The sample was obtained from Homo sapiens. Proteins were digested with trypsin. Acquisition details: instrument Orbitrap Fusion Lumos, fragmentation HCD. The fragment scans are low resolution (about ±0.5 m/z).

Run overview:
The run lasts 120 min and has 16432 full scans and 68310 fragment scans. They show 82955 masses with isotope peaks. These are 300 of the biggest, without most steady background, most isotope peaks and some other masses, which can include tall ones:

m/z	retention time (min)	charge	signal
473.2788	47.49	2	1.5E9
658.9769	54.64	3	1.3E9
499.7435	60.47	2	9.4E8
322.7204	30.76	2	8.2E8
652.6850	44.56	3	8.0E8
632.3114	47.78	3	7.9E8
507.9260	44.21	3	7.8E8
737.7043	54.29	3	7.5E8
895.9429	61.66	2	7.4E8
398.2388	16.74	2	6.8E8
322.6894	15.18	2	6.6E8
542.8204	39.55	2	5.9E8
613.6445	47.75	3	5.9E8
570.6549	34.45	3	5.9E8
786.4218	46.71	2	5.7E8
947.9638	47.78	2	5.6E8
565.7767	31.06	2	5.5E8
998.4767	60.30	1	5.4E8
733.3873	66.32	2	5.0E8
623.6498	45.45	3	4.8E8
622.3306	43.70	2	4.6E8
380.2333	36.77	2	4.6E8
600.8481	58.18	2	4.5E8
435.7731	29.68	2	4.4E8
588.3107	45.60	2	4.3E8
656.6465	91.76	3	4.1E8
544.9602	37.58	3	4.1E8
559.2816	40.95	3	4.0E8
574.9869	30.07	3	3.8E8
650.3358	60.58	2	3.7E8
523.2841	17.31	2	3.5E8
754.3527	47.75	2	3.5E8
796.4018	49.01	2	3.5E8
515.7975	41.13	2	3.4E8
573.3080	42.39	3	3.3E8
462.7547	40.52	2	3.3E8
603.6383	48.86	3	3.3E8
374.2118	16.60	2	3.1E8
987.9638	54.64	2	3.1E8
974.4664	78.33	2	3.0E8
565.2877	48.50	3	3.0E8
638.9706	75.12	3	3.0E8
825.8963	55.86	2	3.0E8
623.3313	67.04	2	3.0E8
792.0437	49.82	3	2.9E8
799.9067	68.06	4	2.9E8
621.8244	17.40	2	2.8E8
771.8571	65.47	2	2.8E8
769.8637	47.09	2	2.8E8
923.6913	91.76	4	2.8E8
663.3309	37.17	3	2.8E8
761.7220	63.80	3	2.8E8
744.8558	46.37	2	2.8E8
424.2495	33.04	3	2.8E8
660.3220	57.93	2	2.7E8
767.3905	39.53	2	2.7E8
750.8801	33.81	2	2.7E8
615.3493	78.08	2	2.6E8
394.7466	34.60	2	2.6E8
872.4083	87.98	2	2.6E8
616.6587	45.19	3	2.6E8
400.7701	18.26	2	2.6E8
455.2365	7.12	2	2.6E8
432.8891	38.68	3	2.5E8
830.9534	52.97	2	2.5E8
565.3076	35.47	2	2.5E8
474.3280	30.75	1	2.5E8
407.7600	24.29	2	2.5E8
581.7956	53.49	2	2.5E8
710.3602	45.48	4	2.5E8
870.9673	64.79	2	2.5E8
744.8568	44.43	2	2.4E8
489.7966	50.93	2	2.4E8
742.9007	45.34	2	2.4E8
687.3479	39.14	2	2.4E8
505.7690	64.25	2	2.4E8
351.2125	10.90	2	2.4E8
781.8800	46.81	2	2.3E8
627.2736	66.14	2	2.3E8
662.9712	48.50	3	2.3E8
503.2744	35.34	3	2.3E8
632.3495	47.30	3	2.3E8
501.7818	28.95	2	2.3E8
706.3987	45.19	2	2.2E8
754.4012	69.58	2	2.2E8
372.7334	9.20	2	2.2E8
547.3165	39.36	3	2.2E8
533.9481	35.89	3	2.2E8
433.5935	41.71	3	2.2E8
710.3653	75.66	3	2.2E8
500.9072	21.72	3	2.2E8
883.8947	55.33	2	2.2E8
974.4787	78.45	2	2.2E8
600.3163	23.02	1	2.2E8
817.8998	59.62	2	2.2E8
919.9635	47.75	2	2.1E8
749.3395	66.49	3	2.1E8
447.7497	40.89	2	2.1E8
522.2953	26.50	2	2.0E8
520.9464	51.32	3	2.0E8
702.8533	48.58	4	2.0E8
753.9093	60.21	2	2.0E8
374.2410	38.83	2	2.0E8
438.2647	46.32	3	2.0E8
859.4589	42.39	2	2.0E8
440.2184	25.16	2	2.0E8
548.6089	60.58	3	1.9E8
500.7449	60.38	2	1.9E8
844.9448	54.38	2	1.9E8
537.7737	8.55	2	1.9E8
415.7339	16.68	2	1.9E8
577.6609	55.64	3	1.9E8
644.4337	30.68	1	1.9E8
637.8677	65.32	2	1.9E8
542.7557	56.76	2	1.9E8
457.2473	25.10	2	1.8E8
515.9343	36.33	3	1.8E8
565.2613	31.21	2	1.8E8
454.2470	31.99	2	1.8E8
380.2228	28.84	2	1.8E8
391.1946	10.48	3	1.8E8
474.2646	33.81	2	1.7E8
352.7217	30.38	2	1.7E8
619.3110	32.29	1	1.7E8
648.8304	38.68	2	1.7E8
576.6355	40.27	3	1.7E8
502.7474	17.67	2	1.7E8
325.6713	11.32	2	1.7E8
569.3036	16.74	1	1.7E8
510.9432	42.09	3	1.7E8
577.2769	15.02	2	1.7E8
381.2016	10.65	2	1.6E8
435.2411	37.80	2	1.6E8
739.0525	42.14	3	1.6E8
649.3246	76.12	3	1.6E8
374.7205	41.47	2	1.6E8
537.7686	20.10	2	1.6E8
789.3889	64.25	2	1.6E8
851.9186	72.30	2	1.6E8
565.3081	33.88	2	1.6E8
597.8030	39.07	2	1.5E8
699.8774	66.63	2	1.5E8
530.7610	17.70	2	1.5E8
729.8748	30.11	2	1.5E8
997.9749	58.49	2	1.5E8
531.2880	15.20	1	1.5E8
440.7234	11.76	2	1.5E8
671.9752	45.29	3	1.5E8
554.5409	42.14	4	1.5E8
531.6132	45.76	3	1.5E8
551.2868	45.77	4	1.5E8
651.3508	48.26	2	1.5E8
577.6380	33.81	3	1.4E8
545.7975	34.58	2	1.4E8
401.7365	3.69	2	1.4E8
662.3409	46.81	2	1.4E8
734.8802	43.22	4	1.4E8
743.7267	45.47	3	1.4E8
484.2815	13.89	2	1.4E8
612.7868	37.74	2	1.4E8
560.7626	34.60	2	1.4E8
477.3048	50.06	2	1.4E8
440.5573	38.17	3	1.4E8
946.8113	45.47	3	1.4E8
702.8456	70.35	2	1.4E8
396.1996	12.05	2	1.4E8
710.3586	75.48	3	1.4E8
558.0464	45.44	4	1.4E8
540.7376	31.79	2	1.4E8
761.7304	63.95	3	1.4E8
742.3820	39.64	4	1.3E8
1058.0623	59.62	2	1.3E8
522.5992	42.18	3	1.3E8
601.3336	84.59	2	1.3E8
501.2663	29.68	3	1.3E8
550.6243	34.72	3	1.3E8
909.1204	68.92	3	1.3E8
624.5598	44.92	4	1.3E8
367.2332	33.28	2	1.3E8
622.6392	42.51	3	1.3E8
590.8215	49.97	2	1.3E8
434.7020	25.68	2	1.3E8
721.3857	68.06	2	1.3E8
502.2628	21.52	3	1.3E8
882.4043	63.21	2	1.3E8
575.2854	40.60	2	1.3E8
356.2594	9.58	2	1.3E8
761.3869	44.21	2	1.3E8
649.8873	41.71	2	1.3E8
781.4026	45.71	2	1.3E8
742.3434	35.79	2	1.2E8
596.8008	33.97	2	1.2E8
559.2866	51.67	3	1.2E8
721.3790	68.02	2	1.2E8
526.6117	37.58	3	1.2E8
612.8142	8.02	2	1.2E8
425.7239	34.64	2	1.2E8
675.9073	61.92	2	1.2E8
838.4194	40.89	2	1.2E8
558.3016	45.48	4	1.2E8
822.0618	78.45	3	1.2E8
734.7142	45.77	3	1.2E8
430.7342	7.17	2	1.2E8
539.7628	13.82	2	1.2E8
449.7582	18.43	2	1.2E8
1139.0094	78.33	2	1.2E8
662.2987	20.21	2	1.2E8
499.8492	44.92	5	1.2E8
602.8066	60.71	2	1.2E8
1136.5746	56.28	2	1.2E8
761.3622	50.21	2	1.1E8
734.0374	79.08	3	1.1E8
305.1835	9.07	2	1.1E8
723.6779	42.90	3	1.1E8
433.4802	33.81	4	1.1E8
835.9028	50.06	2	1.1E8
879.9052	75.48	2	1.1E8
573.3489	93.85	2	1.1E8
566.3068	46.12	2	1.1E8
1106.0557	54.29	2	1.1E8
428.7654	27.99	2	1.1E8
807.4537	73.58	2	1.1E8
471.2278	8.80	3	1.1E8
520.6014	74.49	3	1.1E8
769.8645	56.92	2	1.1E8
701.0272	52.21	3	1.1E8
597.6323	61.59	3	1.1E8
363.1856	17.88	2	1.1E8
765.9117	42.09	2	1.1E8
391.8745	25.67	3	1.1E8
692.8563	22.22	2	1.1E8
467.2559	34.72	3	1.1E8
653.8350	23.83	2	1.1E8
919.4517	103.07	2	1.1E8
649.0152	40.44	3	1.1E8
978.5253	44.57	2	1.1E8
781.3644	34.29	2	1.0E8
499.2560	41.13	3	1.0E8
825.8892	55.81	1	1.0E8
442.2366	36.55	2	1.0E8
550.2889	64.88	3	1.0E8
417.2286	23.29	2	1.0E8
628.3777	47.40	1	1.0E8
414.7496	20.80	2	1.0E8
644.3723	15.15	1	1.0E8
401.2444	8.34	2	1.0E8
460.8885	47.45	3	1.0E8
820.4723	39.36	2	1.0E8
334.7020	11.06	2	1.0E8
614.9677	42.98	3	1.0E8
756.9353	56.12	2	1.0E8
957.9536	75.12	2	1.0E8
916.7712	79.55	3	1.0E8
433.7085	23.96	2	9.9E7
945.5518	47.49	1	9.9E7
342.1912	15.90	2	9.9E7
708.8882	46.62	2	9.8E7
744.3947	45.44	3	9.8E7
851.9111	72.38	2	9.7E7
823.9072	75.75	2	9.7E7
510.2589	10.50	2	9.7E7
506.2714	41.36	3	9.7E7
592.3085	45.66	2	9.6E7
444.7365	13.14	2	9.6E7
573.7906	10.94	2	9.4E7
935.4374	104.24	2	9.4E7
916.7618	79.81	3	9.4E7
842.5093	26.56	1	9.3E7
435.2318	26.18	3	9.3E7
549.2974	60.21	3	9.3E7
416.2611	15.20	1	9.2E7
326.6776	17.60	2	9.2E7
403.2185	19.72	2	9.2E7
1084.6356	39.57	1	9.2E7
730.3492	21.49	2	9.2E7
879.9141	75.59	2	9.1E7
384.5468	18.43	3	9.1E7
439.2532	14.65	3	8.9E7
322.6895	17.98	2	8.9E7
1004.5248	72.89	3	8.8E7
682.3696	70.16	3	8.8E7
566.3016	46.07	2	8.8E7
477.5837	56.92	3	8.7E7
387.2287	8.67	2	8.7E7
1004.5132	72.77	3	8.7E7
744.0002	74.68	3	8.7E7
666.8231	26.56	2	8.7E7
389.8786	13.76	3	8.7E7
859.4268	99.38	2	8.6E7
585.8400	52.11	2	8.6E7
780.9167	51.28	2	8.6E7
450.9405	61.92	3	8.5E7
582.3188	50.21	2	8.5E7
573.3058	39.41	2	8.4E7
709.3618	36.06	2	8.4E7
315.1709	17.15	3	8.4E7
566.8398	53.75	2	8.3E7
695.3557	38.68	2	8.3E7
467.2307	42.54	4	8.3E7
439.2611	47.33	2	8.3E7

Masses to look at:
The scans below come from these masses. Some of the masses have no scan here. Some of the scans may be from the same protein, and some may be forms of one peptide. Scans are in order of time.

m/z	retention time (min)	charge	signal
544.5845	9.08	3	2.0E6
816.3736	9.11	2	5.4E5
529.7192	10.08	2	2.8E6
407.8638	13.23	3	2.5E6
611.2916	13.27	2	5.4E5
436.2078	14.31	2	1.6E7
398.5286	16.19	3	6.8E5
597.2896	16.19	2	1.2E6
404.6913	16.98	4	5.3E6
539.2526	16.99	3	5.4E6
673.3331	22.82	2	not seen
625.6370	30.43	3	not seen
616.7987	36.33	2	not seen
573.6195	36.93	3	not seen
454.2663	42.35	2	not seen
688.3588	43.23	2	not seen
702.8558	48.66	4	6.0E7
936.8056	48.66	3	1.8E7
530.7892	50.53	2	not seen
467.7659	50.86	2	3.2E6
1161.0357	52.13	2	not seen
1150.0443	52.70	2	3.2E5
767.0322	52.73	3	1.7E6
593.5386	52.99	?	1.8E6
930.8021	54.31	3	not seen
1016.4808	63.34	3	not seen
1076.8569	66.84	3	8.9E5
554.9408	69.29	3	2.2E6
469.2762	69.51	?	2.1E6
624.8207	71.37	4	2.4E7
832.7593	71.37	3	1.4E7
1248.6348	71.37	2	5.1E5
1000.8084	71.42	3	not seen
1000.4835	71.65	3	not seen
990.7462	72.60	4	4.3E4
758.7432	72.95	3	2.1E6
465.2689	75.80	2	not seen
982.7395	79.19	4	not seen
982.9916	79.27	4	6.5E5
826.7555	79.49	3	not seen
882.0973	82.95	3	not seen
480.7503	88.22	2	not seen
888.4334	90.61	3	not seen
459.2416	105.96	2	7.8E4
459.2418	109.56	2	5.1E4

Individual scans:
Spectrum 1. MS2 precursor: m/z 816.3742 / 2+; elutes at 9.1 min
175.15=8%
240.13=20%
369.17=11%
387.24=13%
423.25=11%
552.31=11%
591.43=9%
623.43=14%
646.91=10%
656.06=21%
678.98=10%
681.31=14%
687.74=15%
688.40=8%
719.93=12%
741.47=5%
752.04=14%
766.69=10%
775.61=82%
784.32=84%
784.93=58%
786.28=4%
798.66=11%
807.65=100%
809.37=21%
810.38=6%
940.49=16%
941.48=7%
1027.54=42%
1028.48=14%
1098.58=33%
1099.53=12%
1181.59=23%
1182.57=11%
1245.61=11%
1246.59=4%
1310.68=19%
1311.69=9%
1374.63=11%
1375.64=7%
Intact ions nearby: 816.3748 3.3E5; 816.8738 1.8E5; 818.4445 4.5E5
Marked peaks:
precursor-H2O^2 807.65
y8 1027.54
y9 1098.58
a10 1181.59
y6 809.37
b2-H2O 240.13
y7 940.49
y11^2 687.74
y8 M+1 1028.48
y12^2 752.04
y10^2 623.43
y5 681.31
b3 387.24
y9 M+1 1099.53
y4 552.31
y3 423.25
y11 1374.63
b3-H2O 369.17
y10 1245.61
b11^2 or y11-H2O^2 678.98
y1 175.15
y11 M+1 1375.64
y7 M+1 941.48
y6 M+1 810.38
y10 M+1 1246.59
Top candidate: EKEM[+15.9949]ASMKEEFTR - near certain, 99%
Protein: Myosin-7 (MYH7, P12883)

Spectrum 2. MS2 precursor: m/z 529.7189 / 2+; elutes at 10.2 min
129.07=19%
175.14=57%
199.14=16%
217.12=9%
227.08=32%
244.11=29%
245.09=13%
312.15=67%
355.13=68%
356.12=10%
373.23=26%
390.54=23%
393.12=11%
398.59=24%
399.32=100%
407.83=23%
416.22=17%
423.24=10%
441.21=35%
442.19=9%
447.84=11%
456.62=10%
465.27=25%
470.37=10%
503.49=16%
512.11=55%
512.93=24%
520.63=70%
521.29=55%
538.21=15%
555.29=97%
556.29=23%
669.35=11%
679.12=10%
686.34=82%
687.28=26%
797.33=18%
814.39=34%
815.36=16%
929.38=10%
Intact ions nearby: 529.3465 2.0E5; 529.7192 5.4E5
Marked peaks:
y4 555.29
y5 686.34
precursor-H2O^2 520.63
b3-H2O 355.13
y2 312.15
y1 175.14
y3 441.21
y6 814.39
b2-H2O 227.08
b3 373.23
y5 M+1 687.28
y7^2 465.27
y6^2 407.83
y4 M+1 556.29
y6-NH3 797.33
y6 M+1 815.36
b2 245.09
y5-NH3 669.35
y7 929.38
y3-H2O 423.24
a2 217.12
y3 M+1 442.19
Top candidate: EDQMNEHR - near certain, 99%
Protein: Myosin-7 (MYH7, P12883)

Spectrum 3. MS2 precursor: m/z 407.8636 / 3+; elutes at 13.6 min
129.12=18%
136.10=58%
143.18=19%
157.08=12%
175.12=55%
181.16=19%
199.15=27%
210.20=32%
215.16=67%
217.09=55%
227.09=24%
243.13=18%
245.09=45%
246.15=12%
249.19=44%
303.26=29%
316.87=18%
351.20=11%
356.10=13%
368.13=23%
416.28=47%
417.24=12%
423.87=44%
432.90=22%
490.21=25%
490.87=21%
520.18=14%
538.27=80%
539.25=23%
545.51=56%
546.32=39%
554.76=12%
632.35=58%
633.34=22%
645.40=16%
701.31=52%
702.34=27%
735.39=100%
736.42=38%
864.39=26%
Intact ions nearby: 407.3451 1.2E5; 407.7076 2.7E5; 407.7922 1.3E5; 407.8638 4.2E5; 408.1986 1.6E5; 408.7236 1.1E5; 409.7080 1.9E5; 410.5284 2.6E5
Marked peaks:
y6 735.39
a2 215.16
y5 632.35
y4 545.51
y1 175.12
y3 416.28
y6 M+1 736.42
y2 303.26
y7 864.39
y8^2 490.21
y6^2 368.13
y7^2 432.90
y5 M+1 633.34
y5^2 316.87
b2 243.13
y1-H2O 157.08
y9^2 554.76
y3 M+1 417.24
Top candidate: LEDECSELKR - very likely, 90%
Protein: Myosin-7 (MYH7, P12883)

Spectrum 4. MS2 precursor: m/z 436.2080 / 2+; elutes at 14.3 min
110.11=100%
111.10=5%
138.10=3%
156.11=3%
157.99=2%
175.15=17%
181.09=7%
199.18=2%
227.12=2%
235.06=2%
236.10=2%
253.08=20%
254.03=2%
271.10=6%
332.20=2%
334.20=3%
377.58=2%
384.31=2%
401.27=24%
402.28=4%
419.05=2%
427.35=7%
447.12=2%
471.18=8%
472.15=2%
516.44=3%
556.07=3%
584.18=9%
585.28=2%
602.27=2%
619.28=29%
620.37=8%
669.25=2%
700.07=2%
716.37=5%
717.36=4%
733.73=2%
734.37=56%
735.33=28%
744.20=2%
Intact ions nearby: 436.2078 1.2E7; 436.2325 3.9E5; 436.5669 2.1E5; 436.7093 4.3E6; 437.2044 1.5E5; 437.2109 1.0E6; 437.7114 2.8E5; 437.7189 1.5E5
Marked peaks:
y6 734.37
y5 619.28
y6 M+1 735.33
y3 401.27
b2 253.08
y1 175.15
b5 584.18
b4 471.18
y5 M+1 620.37
precursor-H2O^2 427.35
y2-NH3 271.10
y6-H2O 716.37
y3 M+1 402.28
y4 516.44
b5 M+1 585.28
b2-H2O 235.06
b4 M+1 472.15
Top candidate: HDCDLLR - very likely, 90%
Protein: Myosin-7 (MYH7, P12883) (or a close relative)

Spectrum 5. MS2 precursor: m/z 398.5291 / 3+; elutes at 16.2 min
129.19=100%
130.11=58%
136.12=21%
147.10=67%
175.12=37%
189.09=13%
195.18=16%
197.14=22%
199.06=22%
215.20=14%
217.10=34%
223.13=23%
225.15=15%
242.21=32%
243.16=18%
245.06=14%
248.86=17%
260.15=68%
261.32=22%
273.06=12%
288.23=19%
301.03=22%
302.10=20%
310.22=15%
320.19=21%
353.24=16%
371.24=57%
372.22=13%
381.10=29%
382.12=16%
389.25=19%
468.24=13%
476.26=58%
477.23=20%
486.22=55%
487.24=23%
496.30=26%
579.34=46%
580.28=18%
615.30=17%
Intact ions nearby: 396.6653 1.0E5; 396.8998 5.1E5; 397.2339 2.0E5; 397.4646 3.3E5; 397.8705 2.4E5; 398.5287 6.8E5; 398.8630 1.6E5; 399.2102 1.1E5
Marked peaks:
y1-H2O 129.19
y2 260.15
y1 147.10
y4 476.26
b3 371.24
b4 486.22
y5 579.34
b2 242.21
b4 M+1 487.24
y4 M+1 477.23
y3 389.25
y5 M+1 580.28
b5 615.30
b3-H2O 353.24
y3^2 195.18
b2-NH3 225.15
Top candidate: KLEDECSELK - very likely, 90%
Protein: Myosin-7 (MYH7, P12883) (or a close relative)

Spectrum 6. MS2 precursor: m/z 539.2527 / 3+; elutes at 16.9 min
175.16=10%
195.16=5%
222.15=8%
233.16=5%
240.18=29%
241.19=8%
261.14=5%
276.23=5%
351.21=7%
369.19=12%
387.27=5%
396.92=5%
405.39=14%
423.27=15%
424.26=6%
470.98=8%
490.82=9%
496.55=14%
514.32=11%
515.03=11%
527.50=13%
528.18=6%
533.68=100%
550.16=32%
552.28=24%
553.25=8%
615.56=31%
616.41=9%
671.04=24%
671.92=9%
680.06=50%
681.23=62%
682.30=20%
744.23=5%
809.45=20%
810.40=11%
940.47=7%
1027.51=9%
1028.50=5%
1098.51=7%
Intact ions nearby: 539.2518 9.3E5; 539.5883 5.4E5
Against scan 1, the neutral mass is about 16.00 Da lighter. Shared peaks include scan 1's y1, y3, y4, y5, y6, y7, y8 and y9. Shifted by that mass, divided by the ion's charge: that scan's y10^2 to 615.56, y11^2 to 680.06.
Marked peaks:
precursor-H2O^3 533.68
y5 681.23
y11^2 680.06
y9^2 550.16
y10^2 615.56
b2-H2O 240.18
y4 552.28
b11^2 or y11-H2O^2 671.04
y6 809.45
y5 M+1 682.30
y3 423.27
y6^2 405.39
y12^3 496.55
b3-H2O 369.19
y6 M+1 810.40
y8^2 514.32
y1 175.16
y8 1027.51
y7^2 470.98
y4 M+1 553.25
y9 1098.51
y7 940.47
y8 M+1 1028.50
b3 387.27
y2 276.23
Top candidate: EKEMASMKEEFTR - near certain, 99%
Protein: Myosin-7 (MYH7, P12883)

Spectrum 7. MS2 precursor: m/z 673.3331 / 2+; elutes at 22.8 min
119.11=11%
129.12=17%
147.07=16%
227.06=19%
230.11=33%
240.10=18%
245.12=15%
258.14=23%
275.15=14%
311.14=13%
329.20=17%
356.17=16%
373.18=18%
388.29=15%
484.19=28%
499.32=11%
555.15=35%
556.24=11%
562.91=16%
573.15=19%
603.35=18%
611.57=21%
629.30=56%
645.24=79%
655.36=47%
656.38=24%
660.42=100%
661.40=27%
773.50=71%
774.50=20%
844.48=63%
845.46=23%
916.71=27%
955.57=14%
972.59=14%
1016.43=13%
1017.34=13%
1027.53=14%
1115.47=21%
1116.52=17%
Marked peaks:
y6 660.42
y7 773.50
y8 844.48
b5-H2O 555.15
b4-H2O 484.19
y6 M+1 661.40
y2-NH3 258.14
y8 M+1 845.46
y7 M+1 774.50
b5 573.15
b2-H2O 227.06
y5 603.35
y1-H2O 129.12
b3-H2O 356.17
y1 147.07
y3 388.29
b2 245.12
y9-NH3 955.57
y2 275.15
y9 972.59
y4-NH3 499.32
Top candidate: EDEQALGSQLQK - near certain, 99%
Protein: Myosin-7 (MYH7, P12883)

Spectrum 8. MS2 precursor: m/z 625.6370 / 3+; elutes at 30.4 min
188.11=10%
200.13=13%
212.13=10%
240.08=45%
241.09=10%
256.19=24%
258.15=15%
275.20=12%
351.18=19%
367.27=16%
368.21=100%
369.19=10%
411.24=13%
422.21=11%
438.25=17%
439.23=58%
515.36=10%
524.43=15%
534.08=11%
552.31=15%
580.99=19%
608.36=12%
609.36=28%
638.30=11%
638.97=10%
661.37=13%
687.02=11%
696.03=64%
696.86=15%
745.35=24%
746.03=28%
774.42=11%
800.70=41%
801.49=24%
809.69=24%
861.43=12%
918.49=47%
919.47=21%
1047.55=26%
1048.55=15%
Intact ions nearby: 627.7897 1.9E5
Marked peaks:
b3-H2O 368.21
y12^2 696.03
y8 918.49
b2-H2O 240.08
b14^2 or y14-H2O^2 800.70
y9 1047.55
y13^2 745.35
y14^2 809.69
y8 M+1 919.47
y10^2 580.99
y9^2 524.43
y9 M+1 1048.55
b2 258.15
y5 661.37
y2 275.20
y7 861.43
y11^2 638.30
y12-H2O^2 687.02
y6 774.42
y4-NH3 or y9-H2O^2 515.36
Top candidate: EQQVDDLEGSLEQEKK - near certain, 99%
Protein: Myosin-7 (MYH7, P12883) (or a close relative)

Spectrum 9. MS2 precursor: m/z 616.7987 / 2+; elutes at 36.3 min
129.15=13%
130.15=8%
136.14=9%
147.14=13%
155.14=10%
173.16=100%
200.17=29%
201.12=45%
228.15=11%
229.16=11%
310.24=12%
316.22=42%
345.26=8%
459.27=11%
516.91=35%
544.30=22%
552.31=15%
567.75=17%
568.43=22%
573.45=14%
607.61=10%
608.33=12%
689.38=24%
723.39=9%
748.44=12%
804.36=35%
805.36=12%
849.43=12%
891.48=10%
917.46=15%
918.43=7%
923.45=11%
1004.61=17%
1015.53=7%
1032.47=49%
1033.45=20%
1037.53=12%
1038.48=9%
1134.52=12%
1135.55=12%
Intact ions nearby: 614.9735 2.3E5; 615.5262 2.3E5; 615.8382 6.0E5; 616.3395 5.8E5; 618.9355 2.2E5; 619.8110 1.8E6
Marked peaks:
a2 173.16
y8 1032.47
b2 201.12
b3 316.22
y8^2 516.91
y6 804.36
y5 689.38
b5 544.30
y8 M+1 1033.45
y7 917.46
y4 552.31
y9^2 573.45
y1 147.14
y1-H2O 129.15
y6 M+1 805.36
y2 310.24
y7^2 459.27
b8 923.45
imm Y 136.14
y5^2 345.26
y7 M+1 918.43
y8-NH3 1015.53
Top candidate: SLDIDHNQYK - near certain, 99%
Protein: Myosin-7 (MYH7, P12883) (or a close relative)

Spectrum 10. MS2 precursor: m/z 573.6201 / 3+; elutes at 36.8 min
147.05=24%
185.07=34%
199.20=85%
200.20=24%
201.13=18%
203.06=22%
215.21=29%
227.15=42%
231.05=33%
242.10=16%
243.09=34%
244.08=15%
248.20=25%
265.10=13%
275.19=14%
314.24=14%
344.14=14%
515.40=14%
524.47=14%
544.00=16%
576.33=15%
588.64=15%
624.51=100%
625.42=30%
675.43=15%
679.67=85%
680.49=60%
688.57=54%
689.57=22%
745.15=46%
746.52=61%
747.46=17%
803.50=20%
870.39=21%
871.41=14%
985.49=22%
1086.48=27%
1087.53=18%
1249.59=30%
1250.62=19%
Marked peaks:
y11^2 624.51
b12^2 679.67
y12^2 688.57
y13^2 745.15
b2 231.05
y2 248.20
y1 147.05
a2 203.06
y7 803.50
y10^2 588.64
y6 675.43
y5 576.33
b3 344.14
y9^2 524.47
Top candidate: DDLQAEEDKVNTLTK - near certain, 99%
Protein: Myosin-7 (MYH7, P12883) (or a close relative)

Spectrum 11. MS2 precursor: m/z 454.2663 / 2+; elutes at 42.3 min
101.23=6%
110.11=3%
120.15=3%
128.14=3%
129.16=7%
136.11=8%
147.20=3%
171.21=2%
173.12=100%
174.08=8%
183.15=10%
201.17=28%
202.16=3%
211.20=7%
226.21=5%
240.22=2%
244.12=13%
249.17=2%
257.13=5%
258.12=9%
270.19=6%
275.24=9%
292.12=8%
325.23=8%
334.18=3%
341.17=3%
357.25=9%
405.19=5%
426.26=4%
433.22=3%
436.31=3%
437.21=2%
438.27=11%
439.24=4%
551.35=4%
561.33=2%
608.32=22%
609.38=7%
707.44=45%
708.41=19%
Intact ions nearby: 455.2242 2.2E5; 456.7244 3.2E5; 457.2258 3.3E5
Marked peaks:
a2 173.12
y6 707.44
b2 201.17
y5 608.32
y6 M+1 708.41
y3 438.27
b2-H2O 183.15
y2-NH3 258.12
b4 357.25
y2 275.24
imm Y 136.11
y1-H2O 129.16
y5 M+1 609.38
y2-H2O 257.13
y4 551.35
y3 M+1 439.24
y1 147.20
Top candidate: TVVGLYQK - near certain, 99%
Protein: Myosin-7 (MYH7, P12883) (or a close relative)

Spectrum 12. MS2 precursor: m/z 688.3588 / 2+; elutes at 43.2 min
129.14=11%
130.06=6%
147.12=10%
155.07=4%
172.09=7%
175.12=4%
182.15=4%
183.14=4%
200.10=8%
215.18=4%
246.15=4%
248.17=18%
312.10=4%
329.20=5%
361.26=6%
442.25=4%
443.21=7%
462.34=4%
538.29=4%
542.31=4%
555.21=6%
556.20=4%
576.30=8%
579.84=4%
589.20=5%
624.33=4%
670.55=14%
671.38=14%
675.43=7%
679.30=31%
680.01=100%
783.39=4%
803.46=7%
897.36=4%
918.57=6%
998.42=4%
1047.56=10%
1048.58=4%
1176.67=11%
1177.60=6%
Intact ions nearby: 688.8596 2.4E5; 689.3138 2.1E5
Compared with scan 10, this peptide measures about 343.14 Da lighter. Shared peaks include scan 10's y1, y2, y5, y6, y7 and y11^2.
Marked peaks:
precursor-H2O^2 679.30
y2 248.17
y1-H2O 129.14
y10 1176.67
y1 147.12
y9 1047.56
y5 576.30
b2 200.10
y7 803.46
a2 172.09
y6 675.43
y8 918.57
y10 M+1 1177.60
y3 361.26
b5-H2O 555.21
b3 329.20
y4 462.34
b2-NH3 183.14
y10-H2O^2 579.84
b2-H2O 182.15
b3-NH3 312.10
y9 M+1 1048.58
y11^2 624.33
b8-NH3 897.36
b9-NH3 998.42
b7-NH3 783.39
Top candidate: QAEEDKVNTLTK - near certain, 99%
Protein: Myosin-7 (MYH7, P12883) (or a close relative)

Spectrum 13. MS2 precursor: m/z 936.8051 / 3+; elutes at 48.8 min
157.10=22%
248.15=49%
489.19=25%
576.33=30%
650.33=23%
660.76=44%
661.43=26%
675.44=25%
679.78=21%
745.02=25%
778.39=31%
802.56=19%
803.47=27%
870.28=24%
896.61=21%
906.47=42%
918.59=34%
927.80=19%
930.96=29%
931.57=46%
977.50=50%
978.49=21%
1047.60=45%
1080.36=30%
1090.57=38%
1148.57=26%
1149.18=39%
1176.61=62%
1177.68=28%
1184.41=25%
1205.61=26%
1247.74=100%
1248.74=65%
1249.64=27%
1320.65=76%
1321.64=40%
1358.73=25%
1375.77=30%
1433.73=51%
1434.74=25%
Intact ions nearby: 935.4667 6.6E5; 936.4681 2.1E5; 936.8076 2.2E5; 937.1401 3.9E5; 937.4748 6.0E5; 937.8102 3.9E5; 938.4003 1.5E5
Compared with scan 10, the neutral mass is about 1089.56 Da heavier. Recurring here: scan 10's y2, y5, y6, y7 and y13^2. Moved by the same mass: that scan's b2 to 1320.65 (b12 here), b3 to 1433.73 (b13 here).
Marked peaks:
y11 1247.74
b12 1320.65
y10 1176.61
b13 1433.73
b9 977.50
y2 248.15
y9 1047.60
b12^2 660.76
b8 906.47
b12 M+1 1321.64
b10 1090.57
y8 918.59
b7 778.39
y5 576.33
y19^2 1080.36
y12 1375.77
precursor-H2O^3 930.96
y10 M+1 1177.68
y7 803.47
b11 1205.61
y20^2 1148.57
b9^2 489.19
b13 M+1 1434.74
y12-NH3 1358.73
y21^2 1184.41
y13^2 745.02
y6 675.44
b6 650.33
a2 or b3^2 157.10
y12-NH3^2 or y12-H2O^2 679.78
b9 M+1 978.49
y14^2 802.56
Top candidate: ALQEAHQQALDDLQAEEDKVNTLTK - near certain, 99%
Protein: Myosin-7 (MYH7, P12883)

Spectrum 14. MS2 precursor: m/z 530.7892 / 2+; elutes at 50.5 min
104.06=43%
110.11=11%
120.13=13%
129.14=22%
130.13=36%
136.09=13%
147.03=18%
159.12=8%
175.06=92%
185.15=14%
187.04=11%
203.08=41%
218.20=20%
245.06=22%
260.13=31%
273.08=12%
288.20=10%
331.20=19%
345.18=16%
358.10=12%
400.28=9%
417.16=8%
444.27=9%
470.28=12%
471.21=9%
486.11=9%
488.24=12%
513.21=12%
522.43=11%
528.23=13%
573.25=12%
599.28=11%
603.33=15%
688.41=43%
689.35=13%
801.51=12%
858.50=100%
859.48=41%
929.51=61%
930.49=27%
Marked peaks:
y8 858.50
a2 175.06
y9 929.51
y6 688.41
b2 203.08
y8 M+1 859.48
y1-NH3 130.13
b3 260.13
y9 M+1 930.49
y1-H2O 129.14
y2 218.20
y3 331.20
y1 147.03
a4 345.18
b2-H2O 185.15
y6 M+1 689.35
y7 801.51
y5 573.25
b5-H2O 470.28
b5 488.24
b6-H2O 599.28
y4 444.27
Top candidate: MAGLDEIIAK - near certain, 99%
Protein: Myosin-7 (MYH7, P12883) (or a close relative)

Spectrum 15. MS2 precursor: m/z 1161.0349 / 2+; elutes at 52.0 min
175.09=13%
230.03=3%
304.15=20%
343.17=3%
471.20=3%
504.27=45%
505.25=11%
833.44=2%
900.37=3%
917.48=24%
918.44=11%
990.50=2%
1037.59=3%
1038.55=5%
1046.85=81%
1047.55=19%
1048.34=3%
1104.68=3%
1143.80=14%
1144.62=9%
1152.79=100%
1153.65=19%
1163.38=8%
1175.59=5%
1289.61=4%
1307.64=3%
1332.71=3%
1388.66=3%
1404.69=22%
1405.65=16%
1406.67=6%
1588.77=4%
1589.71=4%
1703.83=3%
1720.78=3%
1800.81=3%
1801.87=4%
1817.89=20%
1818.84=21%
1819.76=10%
Marked peaks: no assignments
Top candidate: unidentified

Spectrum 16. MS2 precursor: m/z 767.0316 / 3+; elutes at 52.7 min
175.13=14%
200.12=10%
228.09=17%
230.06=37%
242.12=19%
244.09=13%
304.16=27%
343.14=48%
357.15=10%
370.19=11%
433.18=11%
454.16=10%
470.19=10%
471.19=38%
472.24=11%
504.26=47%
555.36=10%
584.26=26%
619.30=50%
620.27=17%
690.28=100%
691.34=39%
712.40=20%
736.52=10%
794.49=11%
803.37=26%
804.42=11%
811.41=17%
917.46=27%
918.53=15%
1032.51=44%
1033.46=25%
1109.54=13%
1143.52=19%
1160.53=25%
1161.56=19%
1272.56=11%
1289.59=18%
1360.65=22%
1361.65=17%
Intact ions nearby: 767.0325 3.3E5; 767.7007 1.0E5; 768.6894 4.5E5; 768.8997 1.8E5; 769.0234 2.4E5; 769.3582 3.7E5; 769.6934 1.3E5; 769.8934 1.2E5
Marked peaks:
y6 690.28
y5 619.30
b3 343.14
y4 504.26
y9 1032.51
y6 M+1 691.34
b4 471.19
b2 230.06
y8 917.46
y2 304.16
y7 803.37
b5 584.26
y10 1160.53
y9 M+1 1033.46
y12 1360.65
b6 712.40
y10 M+1 1161.56
y10-NH3 1143.52
y11 1289.59
y5 M+1 620.27
y12 M+1 1361.65
b7 811.41
y8 M+1 918.53
y1 175.13
y3 433.18
y11-NH3 1272.56
y7 M+1 804.42
b4 M+1 472.24
y14^2 794.49
b4-NH3 454.16
Top candidate: NDLQLQVQAEQDNLADAEER - near certain, 99%
Protein: Myosin-7 (MYH7, P12883)

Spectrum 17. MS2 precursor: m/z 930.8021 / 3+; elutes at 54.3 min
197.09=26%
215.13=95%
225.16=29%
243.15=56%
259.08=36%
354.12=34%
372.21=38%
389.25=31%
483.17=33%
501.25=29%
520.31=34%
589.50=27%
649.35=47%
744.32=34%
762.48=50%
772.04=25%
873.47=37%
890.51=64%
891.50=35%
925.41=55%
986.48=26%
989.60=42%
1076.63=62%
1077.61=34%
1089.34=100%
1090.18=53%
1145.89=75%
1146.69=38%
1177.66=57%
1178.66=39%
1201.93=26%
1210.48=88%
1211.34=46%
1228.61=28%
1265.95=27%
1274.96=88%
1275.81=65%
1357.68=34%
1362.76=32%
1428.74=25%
Marked peaks:
y20^2 1089.34
a2 215.13
y22^2 1210.48
y23^2 1274.96
y21^2 1145.89
y7 890.51
y9 1076.63
y10 1177.66
b2 243.15
y6 762.48
y5 649.35
y8 989.60
y10 M+1 1178.66
b3 372.21
y7 M+1 891.50
y4 520.31
b11 1357.68
y9 M+1 1077.61
y13 1362.76
y3 389.25
b4 501.25
b2-H2O 225.16
b10 1228.61
y23-H2O^2 1265.95
y10^2 589.50
b8 986.48
b22^2 or y22-NH3^2 1201.93
b12 1428.74
b14^2 772.04
Top candidate: ELEEISERLEEAGGATSVQIEMNKK - near certain, 99%
Protein: Myosin-7 (MYH7, P12883) (or a close relative)

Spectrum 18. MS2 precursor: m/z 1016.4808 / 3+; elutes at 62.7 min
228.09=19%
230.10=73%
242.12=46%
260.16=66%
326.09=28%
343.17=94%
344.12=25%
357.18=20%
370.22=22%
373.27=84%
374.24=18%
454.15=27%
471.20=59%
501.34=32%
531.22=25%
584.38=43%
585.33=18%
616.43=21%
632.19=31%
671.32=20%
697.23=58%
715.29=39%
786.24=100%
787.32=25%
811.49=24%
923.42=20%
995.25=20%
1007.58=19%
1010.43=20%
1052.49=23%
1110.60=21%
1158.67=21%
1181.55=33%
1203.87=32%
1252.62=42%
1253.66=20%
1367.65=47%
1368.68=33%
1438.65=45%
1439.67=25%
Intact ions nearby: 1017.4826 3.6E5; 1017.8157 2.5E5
Marked peaks:
b3 343.17
y3 373.27
b2 230.10
y2 260.16
b4 471.20
y11 1367.65
y2-H2O 242.12
y12 1438.65
b5 584.38
y10 1252.62
y9 1181.55
y11 M+1 1368.68
y4 501.34
b3-NH3 326.09
b4-NH3 454.15
y12 M+1 1439.67
b7 811.49
y8 1052.49
y5 616.43
y10 M+1 1253.66
y7 923.42
b5 M+1 585.33
y3 M+1 374.24
Top candidate: NDLQLQVQAEQDNLADAEERC[+47.9847]DQLIK - toss-up, 40%
Protein: Myosin-7 (MYH7, P12883), if the peptide is right

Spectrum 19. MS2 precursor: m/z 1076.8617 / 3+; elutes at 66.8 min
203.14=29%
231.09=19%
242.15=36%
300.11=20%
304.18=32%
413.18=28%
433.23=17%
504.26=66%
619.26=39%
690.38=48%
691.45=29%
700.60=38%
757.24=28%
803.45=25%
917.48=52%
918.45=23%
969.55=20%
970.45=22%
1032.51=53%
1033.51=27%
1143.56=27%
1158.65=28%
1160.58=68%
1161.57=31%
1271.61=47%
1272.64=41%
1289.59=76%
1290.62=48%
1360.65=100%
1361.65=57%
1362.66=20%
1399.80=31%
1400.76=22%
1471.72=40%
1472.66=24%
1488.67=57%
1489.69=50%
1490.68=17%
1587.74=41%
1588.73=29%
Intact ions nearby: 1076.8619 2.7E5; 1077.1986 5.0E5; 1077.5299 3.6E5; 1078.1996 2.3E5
Marked peaks:
y12 1360.65
y11 1289.59
y10 1160.58
y4 504.26
y12 M+1 1361.65
y13 1488.67
y9 1032.51
y8 917.48
y13 M+1 1489.69
y11 M+1 1290.62
y6 690.38
b11 1271.61
b11 M+1 1272.64
y14 1587.74
y5 619.26
y2 304.18
y10 M+1 1161.57
y24^2 1399.80
a2 203.14
y14 M+1 1588.73
b10 1158.65
b4-H2O 413.18
b13^2 757.24
y10-NH3 1143.56
y9 M+1 1033.51
y7 803.45
y8 M+1 918.45
b17^2 or y17-H2O^2 970.45
b3-H2O 300.11
b2 231.09
y3 433.23
Top candidate: MVSLLQEKNDLQ[+0.9840]LQVQAEQDNLADAEER - toss-up, 50%; alternatively MVSLLQEKNDLQLQVQ[+0.9840]AEQDNLADAEER - long shot, 15%; alternatively MVSLLQEKN[+0.9840]DLQLQVQAEQDNLADAEER - long shot, 10%; alternatively MVSLLQ[+0.9840]EKNDLQLQVQAEQDNLADAEER - long shot, 10%
The doubt is over which residue is modified.
Protein: Myosin-7 (MYH7, P12883), if the peptide is right

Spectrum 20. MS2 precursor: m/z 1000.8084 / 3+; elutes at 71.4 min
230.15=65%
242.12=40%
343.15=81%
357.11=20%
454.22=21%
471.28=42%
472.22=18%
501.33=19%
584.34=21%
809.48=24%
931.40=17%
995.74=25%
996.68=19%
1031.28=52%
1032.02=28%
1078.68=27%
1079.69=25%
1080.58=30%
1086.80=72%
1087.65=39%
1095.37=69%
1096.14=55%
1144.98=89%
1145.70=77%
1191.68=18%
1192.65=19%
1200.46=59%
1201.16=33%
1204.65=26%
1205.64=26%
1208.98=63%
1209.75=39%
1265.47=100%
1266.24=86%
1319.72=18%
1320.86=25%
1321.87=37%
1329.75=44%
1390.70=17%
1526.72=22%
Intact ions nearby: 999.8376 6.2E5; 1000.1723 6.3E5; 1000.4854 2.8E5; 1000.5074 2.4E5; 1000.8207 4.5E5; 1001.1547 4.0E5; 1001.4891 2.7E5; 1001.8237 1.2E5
Marked peaks:
y22^2 1265.47
y20^2 1144.98
b3 343.15
y19^2 1095.37
b2 230.15
y21^2 1208.98
y18^2 1031.28
y23^2 1329.75
b4 471.28
y2-H2O 242.12
y10 1204.65
y23-H2O^2 1320.86
y14^2 809.48
b5 584.34
b4-NH3 454.22
y4 501.33
y11 1319.72
b4 M+1 472.22
y12 1390.70
y16^2 931.40
Top candidate: NDLQLQVQAEQ[+0.9840]DNLADAEERCDQLIK - toss-up, 45%; alternatively NDLQLQVQAEQDN[+0.9840]LADAEERCDQLIK - long shot, 25%; alternatively NDLQLQVQ[+0.9840]AEQDNLADAEERCDQLIK - long shot, 10%
The doubt is over which residue is modified.
Protein: Myosin-7 (MYH7, P12883)

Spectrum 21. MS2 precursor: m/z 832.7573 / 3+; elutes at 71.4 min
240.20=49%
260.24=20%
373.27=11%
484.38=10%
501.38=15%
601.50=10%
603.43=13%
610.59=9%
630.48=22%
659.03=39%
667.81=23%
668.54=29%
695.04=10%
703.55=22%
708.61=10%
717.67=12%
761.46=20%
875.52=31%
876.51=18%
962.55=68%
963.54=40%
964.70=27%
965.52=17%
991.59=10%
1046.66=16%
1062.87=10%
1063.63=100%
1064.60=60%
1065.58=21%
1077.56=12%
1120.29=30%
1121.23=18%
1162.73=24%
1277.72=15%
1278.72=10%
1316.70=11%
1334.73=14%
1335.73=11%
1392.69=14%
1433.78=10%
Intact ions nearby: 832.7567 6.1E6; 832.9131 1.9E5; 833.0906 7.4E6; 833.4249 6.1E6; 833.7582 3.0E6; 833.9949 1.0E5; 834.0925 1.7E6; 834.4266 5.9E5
Marked peaks:
y9 1063.63
y8 962.55
y9 M+1 1064.60
b2-H2O 240.20
y8 M+1 963.54
b11-H2O^2 659.03
y7 875.52
y19^2 1120.29
y10 1162.73
b11^2 667.81
y5 630.48
y2 260.24
y6 761.46
y7 M+1 876.51
y9-NH3 1046.66
y11 1277.72
y4 501.38
b11 1334.73
y12 1392.69
b12^2 717.67
y3 373.27
b11 M+1 1335.73
b11-H2O 1316.70
b12 1433.78
b12-H2O^2 708.61
y11 M+1 1278.72
b10-H2O^2 601.50
b8 991.59
y4-NH3 484.38
b18^2 1062.87
b10^2 610.59
Top candidate: EKSEFKLELDDVTSNMEQIIK - near certain, 99%
Protein: Myosin-7 (MYH7, P12883) (or a close relative)

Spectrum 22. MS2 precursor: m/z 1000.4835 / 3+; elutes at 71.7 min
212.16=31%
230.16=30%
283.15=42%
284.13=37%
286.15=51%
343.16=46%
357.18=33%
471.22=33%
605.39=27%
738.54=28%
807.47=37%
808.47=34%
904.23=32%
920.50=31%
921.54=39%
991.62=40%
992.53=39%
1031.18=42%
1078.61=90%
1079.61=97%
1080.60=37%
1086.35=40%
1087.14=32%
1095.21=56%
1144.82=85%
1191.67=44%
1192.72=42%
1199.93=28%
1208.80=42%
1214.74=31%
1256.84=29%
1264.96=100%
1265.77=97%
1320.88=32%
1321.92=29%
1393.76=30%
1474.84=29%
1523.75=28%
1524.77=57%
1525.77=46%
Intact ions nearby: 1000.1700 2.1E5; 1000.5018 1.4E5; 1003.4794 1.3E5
Relative to scan 16, this peptide measures about 700.36 Da heavier. Recurring here: scan 16's b2, b3 and b4. Moved by the same mass, divided by the ion's charge: scan 16's y14^2 to 1144.82 (y20^2 here).
Marked peaks:
y22^2 1264.96
y20^2 1144.82
y19^2 1095.21
b3 343.16
y18^2 1031.18
y21^2 1208.80
b4 471.22
b2 230.16
y21-H2O^2 or y21-NH3^2 1199.93
Top candidate: NDLQLQVQAEQDNLADAEERCDQLIK - very likely, 90%
Protein: Myosin-7 (MYH7, P12883)

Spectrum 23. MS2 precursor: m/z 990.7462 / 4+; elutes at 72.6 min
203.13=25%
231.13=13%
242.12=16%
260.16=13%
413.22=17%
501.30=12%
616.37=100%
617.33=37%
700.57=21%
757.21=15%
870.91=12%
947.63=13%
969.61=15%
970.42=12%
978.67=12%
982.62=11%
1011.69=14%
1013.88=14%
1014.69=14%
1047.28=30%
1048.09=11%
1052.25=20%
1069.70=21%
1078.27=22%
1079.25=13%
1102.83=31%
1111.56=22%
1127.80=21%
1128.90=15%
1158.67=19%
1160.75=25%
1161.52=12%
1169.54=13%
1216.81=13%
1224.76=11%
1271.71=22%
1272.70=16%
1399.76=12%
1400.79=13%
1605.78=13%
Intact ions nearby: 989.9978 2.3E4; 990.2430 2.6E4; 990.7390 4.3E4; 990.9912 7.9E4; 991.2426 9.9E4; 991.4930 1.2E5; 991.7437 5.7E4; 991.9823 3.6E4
Marked peaks:
y5 616.37
y5 M+1 617.33
y19-NH3^2 1102.83
y18^2 1047.28
a2 203.13
y20^2 1160.75
b11 1271.71
b12^2 700.57
b10 1158.67
b4-H2O 413.22
b11 M+1 1272.70
y2-H2O 242.12
b13^2 757.21
y17^2 1011.69
y2 260.16
b28^2 1605.78
b2 231.13
y4 501.30
b15^2 870.91
b12 1399.76
y21^2 1224.76
Top candidate: MVSLLQEKNDLQLQVQAEQDNLADAEERC[+31.9898]DQLIK - long shot, 30%
Protein: Myosin-7 (MYH7, P12883), if the peptide is right

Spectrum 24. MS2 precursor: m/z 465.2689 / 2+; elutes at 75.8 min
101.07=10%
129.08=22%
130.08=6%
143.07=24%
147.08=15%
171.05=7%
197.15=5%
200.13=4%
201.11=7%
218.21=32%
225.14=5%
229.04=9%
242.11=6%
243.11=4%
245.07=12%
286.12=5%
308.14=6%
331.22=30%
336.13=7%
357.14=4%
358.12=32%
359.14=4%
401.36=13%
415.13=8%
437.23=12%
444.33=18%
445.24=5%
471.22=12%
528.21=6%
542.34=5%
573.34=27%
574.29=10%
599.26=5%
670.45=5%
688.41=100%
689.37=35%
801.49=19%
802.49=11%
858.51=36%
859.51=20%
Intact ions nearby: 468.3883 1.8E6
Compared with scan 14, the neutral mass is about 131.04 Da lighter. Shared peaks include that scan's y1, y2, y3, y4, y5, y6, y7 and y8. Moved by the same mass: scan 14's b3 to 129.08 (b2 here), b5 to 357.14 (b4 here).
Marked peaks:
y6 688.41
y8 858.51
y6 M+1 689.37
y2 218.21
y3 331.22
y5 573.34
b2 129.08
y8 M+1 859.51
y7 801.49
y4 444.33
y1 147.08
y7^2 401.36
y7 M+1 802.49
y5 M+1 574.29
a2 101.07
y2-NH3 201.11
b3 242.11
b6 599.26
b3-NH3 225.14
y4 M+1 445.24
y6-H2O 670.45
y2-H2O 200.13
b4 357.14
Top candidate: AGLDEIIAK - near certain, 99%
Protein: Myosin-7 (MYH7, P12883) (or a close relative)

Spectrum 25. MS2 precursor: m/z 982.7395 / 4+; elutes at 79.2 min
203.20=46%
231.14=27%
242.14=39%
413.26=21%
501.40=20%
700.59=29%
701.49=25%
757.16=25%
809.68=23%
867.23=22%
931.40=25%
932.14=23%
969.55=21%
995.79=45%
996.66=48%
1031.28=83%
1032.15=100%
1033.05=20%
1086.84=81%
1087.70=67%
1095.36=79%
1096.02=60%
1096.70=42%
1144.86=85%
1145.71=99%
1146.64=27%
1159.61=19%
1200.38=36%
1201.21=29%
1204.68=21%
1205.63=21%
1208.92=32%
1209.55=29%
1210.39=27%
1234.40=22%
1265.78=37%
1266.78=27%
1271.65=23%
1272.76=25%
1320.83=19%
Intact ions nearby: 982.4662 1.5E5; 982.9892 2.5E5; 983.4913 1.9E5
Compared with scan 22, the neutral mass is about 928.50 Da heavier. Shared peaks include that scan's y18^2, y19^2, y20^2 and y21^2. Moved by the same mass: that scan's b3 to 1271.65 (b11 here).
Marked peaks:
y20^2 1144.86
y18^2 1031.28
y19^2 1095.36
a2 203.20
y17^2 995.79
y2-H2O 242.14
y21^2 1208.92
b12^2 700.59
b2 231.14
b13^2 757.16
y16^2 931.40
y14^2 809.68
b11 1271.65
y15^2 867.23
b4-H2O 413.26
y10 1204.68
y4 501.40
Top candidate: MVSLLQEKNDLQLQVQAEQDNLADAEERCDQLIK - very likely, 90%
Protein: Myosin-7 (MYH7, P12883)

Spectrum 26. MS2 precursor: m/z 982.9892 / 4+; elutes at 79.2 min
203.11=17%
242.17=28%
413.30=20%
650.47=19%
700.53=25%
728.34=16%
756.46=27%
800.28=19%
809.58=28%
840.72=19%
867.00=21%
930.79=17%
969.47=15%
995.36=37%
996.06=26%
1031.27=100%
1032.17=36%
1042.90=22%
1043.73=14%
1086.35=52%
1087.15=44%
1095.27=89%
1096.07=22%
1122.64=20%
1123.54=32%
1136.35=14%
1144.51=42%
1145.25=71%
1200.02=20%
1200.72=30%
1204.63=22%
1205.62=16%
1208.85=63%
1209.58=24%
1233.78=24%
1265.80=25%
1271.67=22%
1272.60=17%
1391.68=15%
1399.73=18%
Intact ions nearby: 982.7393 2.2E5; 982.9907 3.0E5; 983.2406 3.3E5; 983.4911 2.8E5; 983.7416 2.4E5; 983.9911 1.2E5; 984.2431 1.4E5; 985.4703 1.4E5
Marked peaks:
y18^2 1031.27
y19^2 1095.27
y21^2 1208.85
y28^3 1086.35
y20^2 1144.51
y17^2 995.36
y14^2 809.58
y2-H2O 242.17
b12^2 700.53
b11 1271.67
y10 1204.63
y15^2 867.00
b4-H2O 413.30
y21-NH3^2 or y21-H2O^2 1200.02
b12 1399.73
a2 203.11
b11 M+1 1272.60
y10 M+1 1205.62
Top candidate: MVSLLQEKNDLQLQVQAEQDNLADAEERCDQLIK isolated at M+1 - toss-up, 50%; alternatively MVSLLQEKNDLQLQ[+0.9840]VQAEQDNLADAEERCDQLIK - long shot, 20%; alternatively MVSLLQEKNDLQLQVQ[+0.9840]AEQDNLADAEERCDQLIK - long shot, 10%
Protein: Myosin-7 (MYH7, P12883), if the peptide is right

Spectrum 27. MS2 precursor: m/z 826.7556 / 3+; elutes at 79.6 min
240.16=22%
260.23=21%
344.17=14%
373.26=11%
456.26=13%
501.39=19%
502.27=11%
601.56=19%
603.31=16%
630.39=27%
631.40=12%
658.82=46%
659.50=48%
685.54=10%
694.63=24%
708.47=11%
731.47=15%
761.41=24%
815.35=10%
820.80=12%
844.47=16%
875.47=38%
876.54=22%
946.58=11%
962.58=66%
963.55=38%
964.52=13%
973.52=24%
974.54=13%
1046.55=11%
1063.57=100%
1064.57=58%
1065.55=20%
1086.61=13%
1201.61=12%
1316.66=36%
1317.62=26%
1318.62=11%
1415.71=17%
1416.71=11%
Marked peaks:
y9 1063.57
y8 962.58
y9 M+1 1064.57
b11^2 658.82
y8 M+1 963.55
y7 875.47
b11 1316.66
y5 630.39
b11 M+1 1317.62
y6 761.41
b8 973.52
b2-H2O 240.16
y7 M+1 876.54
y2 260.23
b10^2 601.56
y4 501.39
b12 1415.71
b7 844.47
b5 603.31
b6 731.47
b8 M+1 974.54
b4 456.26
b9 1086.61
precursor-H2O^3 820.80
b10 1201.61
y5 M+1 631.40
y9-NH3 1046.55
b12^2 708.47
y3 373.26
b12 M+1 1416.71
Top candidate: EKSE[-18.0106]FKLELDDVTSNMEQIIK - long shot, 20%; alternatively EKSEFKLELD[-18.0106]DVTSNMEQIIK - long shot, 15%; alternatively EKSEFKLE[-18.0106]LDDVTSNMEQIIK - long shot, 15%; alternatively E[-18.0106]KSEFKLELDDVTSNMEQIIK - long shot, 10%
The doubt is over which residue is modified.
Protein: Myosin-7 (MYH7, P12883) (or a close relative), if the peptide is right

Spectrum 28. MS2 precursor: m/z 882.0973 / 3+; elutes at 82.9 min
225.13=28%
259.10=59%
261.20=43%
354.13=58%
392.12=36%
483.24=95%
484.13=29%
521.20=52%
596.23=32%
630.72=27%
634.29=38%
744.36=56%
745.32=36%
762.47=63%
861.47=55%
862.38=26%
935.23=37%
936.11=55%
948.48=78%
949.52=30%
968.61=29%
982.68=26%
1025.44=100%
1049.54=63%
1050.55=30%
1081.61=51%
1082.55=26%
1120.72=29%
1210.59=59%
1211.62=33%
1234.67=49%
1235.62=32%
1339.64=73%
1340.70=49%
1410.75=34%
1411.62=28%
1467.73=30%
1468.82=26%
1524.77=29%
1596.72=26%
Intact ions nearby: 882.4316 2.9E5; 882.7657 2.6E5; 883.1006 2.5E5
Marked peaks:
b4-H2O 483.24
y8 948.48
b11 1339.64
y6 762.47
y9 1049.54
b10 1210.59
b3-H2O 354.13
y7 861.47
y4 521.20
b9-H2O 1081.61
y12 1234.67
b11 M+1 1340.70
y2 261.20
y5 634.29
y3 392.12
b12 1410.75
b10 M+1 1211.62
y12 M+1 1235.62
b13 1467.73
y9 M+1 1050.55
y8 M+1 949.52
b4-H2O M+1 484.13
y10 1120.72
b14 1524.77
b8-H2O 968.61
b12 M+1 1411.62
b2-H2O 225.13
b13 M+1 1468.82
y7 M+1 862.38
Top candidate: ELEEISERLE[-18.0106]EAGGATSVQIEMNK - long shot, 20%; alternatively ELEEISERLEE[-18.0106]AGGATSVQIEMNK - long shot, 15%; alternatively ELEEISE[-18.0106]RLEEAGGATSVQIEMNK - long shot, 15%; alternatively ELE[-18.0106]EISERLEEAGGATSVQIEMNK - long shot, 10%
The doubt is over which residue is modified.
Protein: Myosin-7 (MYH7, P12883) (or a close relative), if the peptide is right

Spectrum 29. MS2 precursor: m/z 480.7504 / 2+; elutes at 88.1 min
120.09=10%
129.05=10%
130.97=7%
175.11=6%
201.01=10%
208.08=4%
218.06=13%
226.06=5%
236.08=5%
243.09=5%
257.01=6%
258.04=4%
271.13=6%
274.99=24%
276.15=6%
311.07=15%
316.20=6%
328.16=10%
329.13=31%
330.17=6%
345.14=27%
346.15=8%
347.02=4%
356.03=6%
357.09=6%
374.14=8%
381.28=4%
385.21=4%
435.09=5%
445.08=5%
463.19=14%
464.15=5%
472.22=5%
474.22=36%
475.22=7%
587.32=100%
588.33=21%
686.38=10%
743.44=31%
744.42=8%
Marked peaks:
y5 587.32
y4 474.22
y7 743.44
y3 345.14
b3 274.99
y5 M+1 588.33
b2 218.06
b2-NH3 201.01
y3-NH3 328.16
y6 686.38
y7 M+1 744.42
b4 374.14
y4 M+1 475.22
b3-H2O 257.01
y1 175.11
b4-NH3 357.09
y2-NH3 271.13
b4-H2O 356.03
Top candidate: CNGVLEGIR - very likely, 90%
Protein: Myosin-7 (MYH7, P12883) (or a close relative)

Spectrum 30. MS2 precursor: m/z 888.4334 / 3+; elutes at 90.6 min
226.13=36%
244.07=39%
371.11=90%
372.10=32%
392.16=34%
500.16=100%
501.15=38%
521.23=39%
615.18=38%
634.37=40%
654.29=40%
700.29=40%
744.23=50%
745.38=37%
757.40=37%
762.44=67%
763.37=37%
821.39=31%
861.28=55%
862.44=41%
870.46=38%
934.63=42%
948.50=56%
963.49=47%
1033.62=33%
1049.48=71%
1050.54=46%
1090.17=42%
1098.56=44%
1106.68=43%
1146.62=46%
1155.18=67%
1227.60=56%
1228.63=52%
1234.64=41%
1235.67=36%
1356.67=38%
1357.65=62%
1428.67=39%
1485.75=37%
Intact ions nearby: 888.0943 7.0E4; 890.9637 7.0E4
Marked peaks:
y9 1049.48
y6 762.44
b11 1357.65
y8 948.50
y9 M+1 1050.54
y12 1234.64
y5 634.37
b12 1428.67
y4 521.23
b13 1485.75
y6 M+1 763.37
y12 M+1 1235.67
y3 392.16
Top candidate: ELEEISERLEEAGGATSVQIEMNK isolated at M+1 - very likely, 90%
Protein: Myosin-7 (MYH7, P12883) (or a close relative)

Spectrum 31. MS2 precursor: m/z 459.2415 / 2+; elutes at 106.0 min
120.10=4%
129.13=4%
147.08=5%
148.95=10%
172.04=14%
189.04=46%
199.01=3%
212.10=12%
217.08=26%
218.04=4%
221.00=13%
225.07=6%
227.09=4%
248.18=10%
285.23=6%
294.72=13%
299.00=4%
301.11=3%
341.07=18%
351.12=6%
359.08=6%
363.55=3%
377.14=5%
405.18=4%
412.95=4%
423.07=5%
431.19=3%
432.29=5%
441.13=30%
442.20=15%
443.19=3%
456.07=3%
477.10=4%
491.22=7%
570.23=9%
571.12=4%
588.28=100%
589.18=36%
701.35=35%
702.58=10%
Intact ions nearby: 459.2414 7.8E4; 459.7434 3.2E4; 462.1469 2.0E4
Marked peaks:
y5 588.28
a2 189.04
y5 M+1 589.18
y6 701.35
b2 217.08
y5^2 294.72
y2 248.18
y5-H2O 570.23
y4 491.22
y3-H2O 359.08
y1 147.08
y3 377.14
y5-H2O M+1 571.12
y1-H2O 129.13
b2-H2O 199.01
Top candidate: CIIPNETK - toss-up, 45%; alternatively CLIPNETK - toss-up, 45%
Leucine and isoleucine cannot be told apart here.
Protein: Myosin-7 (MYH7, P12883) (or a close relative)

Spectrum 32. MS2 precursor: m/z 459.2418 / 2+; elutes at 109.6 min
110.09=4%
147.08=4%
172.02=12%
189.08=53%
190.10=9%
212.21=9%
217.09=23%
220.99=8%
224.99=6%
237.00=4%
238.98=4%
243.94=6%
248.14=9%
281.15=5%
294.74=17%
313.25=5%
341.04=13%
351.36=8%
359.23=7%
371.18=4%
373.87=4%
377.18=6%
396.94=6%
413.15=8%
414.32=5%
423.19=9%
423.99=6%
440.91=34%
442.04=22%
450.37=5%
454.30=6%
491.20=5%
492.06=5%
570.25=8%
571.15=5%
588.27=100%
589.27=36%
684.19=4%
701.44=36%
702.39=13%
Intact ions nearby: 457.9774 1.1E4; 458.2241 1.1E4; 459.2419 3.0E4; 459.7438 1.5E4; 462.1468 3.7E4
Marked peaks:
y5 588.27
a2 189.08
y5 M+1 589.27
y6 701.44
b2 217.09
y5^2 294.74
y6 M+1 702.39
y2 248.14
y6^2 351.36
y5-H2O 570.25
y3-H2O 359.23
y3 377.18
y4 491.20
precursor-H2O^2 450.37
y1 147.08
Top candidate: CIIPNETK - toss-up, 45%; alternatively CLIPNETK - toss-up, 45%
Leucine and isoleucine cannot be told apart here.
Protein: Myosin-7 (MYH7, P12883) (or a close relative)

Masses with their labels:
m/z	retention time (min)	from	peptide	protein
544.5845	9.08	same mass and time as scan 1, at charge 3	EKEM[+15.9949]ASMKEEFTR	MYH7
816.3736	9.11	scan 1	EKEM[+15.9949]ASMKEEFTR	MYH7
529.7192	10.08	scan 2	EDQMNEHR	MYH7
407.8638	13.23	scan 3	LEDECSELKR	MYH7
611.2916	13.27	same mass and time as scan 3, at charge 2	LEDECSELKR	MYH7
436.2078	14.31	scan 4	HDCDLLR	MYH7 (or a close relative)
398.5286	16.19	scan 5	KLEDECSELK	MYH7 (or a close relative)
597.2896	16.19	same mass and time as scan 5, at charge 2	KLEDECSELK	MYH7 (or a close relative)
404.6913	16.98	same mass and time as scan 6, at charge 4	EKEMASMKEEFTR	MYH7
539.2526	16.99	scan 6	EKEMASMKEEFTR	MYH7
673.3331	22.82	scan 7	EDEQALGSQLQK	MYH7
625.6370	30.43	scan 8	EQQVDDLEGSLEQEKK	MYH7 (or a close relative)
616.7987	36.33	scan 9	SLDIDHNQYK	MYH7 (or a close relative)
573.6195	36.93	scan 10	DDLQAEEDKVNTLTK	MYH7 (or a close relative)
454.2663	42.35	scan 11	TVVGLYQK	MYH7 (or a close relative)
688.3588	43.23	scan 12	QAEEDKVNTLTK	MYH7 (or a close relative)
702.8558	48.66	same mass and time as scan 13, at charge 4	ALQEAHQQALDDLQAEEDKVNTLTK	MYH7
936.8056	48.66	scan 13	ALQEAHQQALDDLQAEEDKVNTLTK	MYH7
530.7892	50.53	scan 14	MAGLDEIIAK	MYH7 (or a close relative)
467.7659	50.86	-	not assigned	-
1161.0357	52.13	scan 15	not assigned	-
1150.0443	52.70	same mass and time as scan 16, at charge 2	NDLQLQVQAEQDNLADAEER	MYH7
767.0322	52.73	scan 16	NDLQLQVQAEQDNLADAEER	MYH7
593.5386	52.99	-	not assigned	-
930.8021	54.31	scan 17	ELEEISERLEEAGGATSVQIEMNKK	MYH7 (or a close relative)
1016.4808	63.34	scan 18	NDLQLQVQAEQDNLADAEERC[+47.9847]DQLIK (only a guess)	MYH7, if the peptide is right
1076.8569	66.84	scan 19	MVSLLQEKNDLQ[+0.9840]LQVQAEQDNLADAEER (only a guess)	MYH7, if the peptide is right
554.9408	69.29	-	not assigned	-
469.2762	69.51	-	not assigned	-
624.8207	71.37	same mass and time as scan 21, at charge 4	EKSEFKLELDDVTSNMEQIIK	MYH7 (or a close relative)
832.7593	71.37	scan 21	EKSEFKLELDDVTSNMEQIIK	MYH7 (or a close relative)
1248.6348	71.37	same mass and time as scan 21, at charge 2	EKSEFKLELDDVTSNMEQIIK	MYH7 (or a close relative)
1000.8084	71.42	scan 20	NDLQLQVQAEQ[+0.9840]DNLADAEERCDQLIK (site uncertain)	MYH7
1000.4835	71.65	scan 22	NDLQLQVQAEQDNLADAEERCDQLIK	MYH7
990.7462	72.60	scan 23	MVSLLQEKNDLQLQVQAEQDNLADAEERC[+31.9898]DQLIK (only a guess)	MYH7, if the peptide is right
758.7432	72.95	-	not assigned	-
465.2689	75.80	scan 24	AGLDEIIAK	MYH7 (or a close relative)
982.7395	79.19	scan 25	MVSLLQEKNDLQLQVQAEQDNLADAEERCDQLIK	MYH7
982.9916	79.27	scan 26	MVSLLQEKNDLQLQVQAEQDNLADAEERCDQLIK isolated at M+1 (only a guess)	MYH7, if the peptide is right
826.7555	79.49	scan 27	EKSE[-18.0106]FKLELDDVTSNMEQIIK (only a guess)	MYH7 (or a close relative), if the peptide is right
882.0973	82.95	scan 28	ELEEISERLE[-18.0106]EAGGATSVQIEMNK (only a guess)	MYH7 (or a close relative), if the peptide is right
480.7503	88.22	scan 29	CNGVLEGIR	MYH7 (or a close relative)
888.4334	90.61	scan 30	ELEEISERLEEAGGATSVQIEMNK isolated at M+1	MYH7 (or a close relative)
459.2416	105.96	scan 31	CIIPNETK (I or L uncertain)	MYH7 (or a close relative)
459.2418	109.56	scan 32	CIIPNETK (I or L uncertain)	MYH7 (or a close relative)

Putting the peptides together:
- Scans 1, 2, 3, 4, 5, 6, 7, 8, 9, 10, 11, 12, 13, 14, 16, 17, 20, 21, 22, 24, 25, 29, 30, 31 and 32: 22 peptides of Myosin-7 (MYH7, P12883). These scans cover residues 604-611, 672-679, 695-703, 748-757, 846-858, 877-910, 942-952, 982-991, 998-1022, 1028-1043, 1095-1106, 1142-1166, 1220-1240, 1253-1260 and 1338-1344 of its 1935 residues. 14 of the peptides could also come from a close relative. Scans 18, 19, 23, 26, 27 and 28 may belong here too.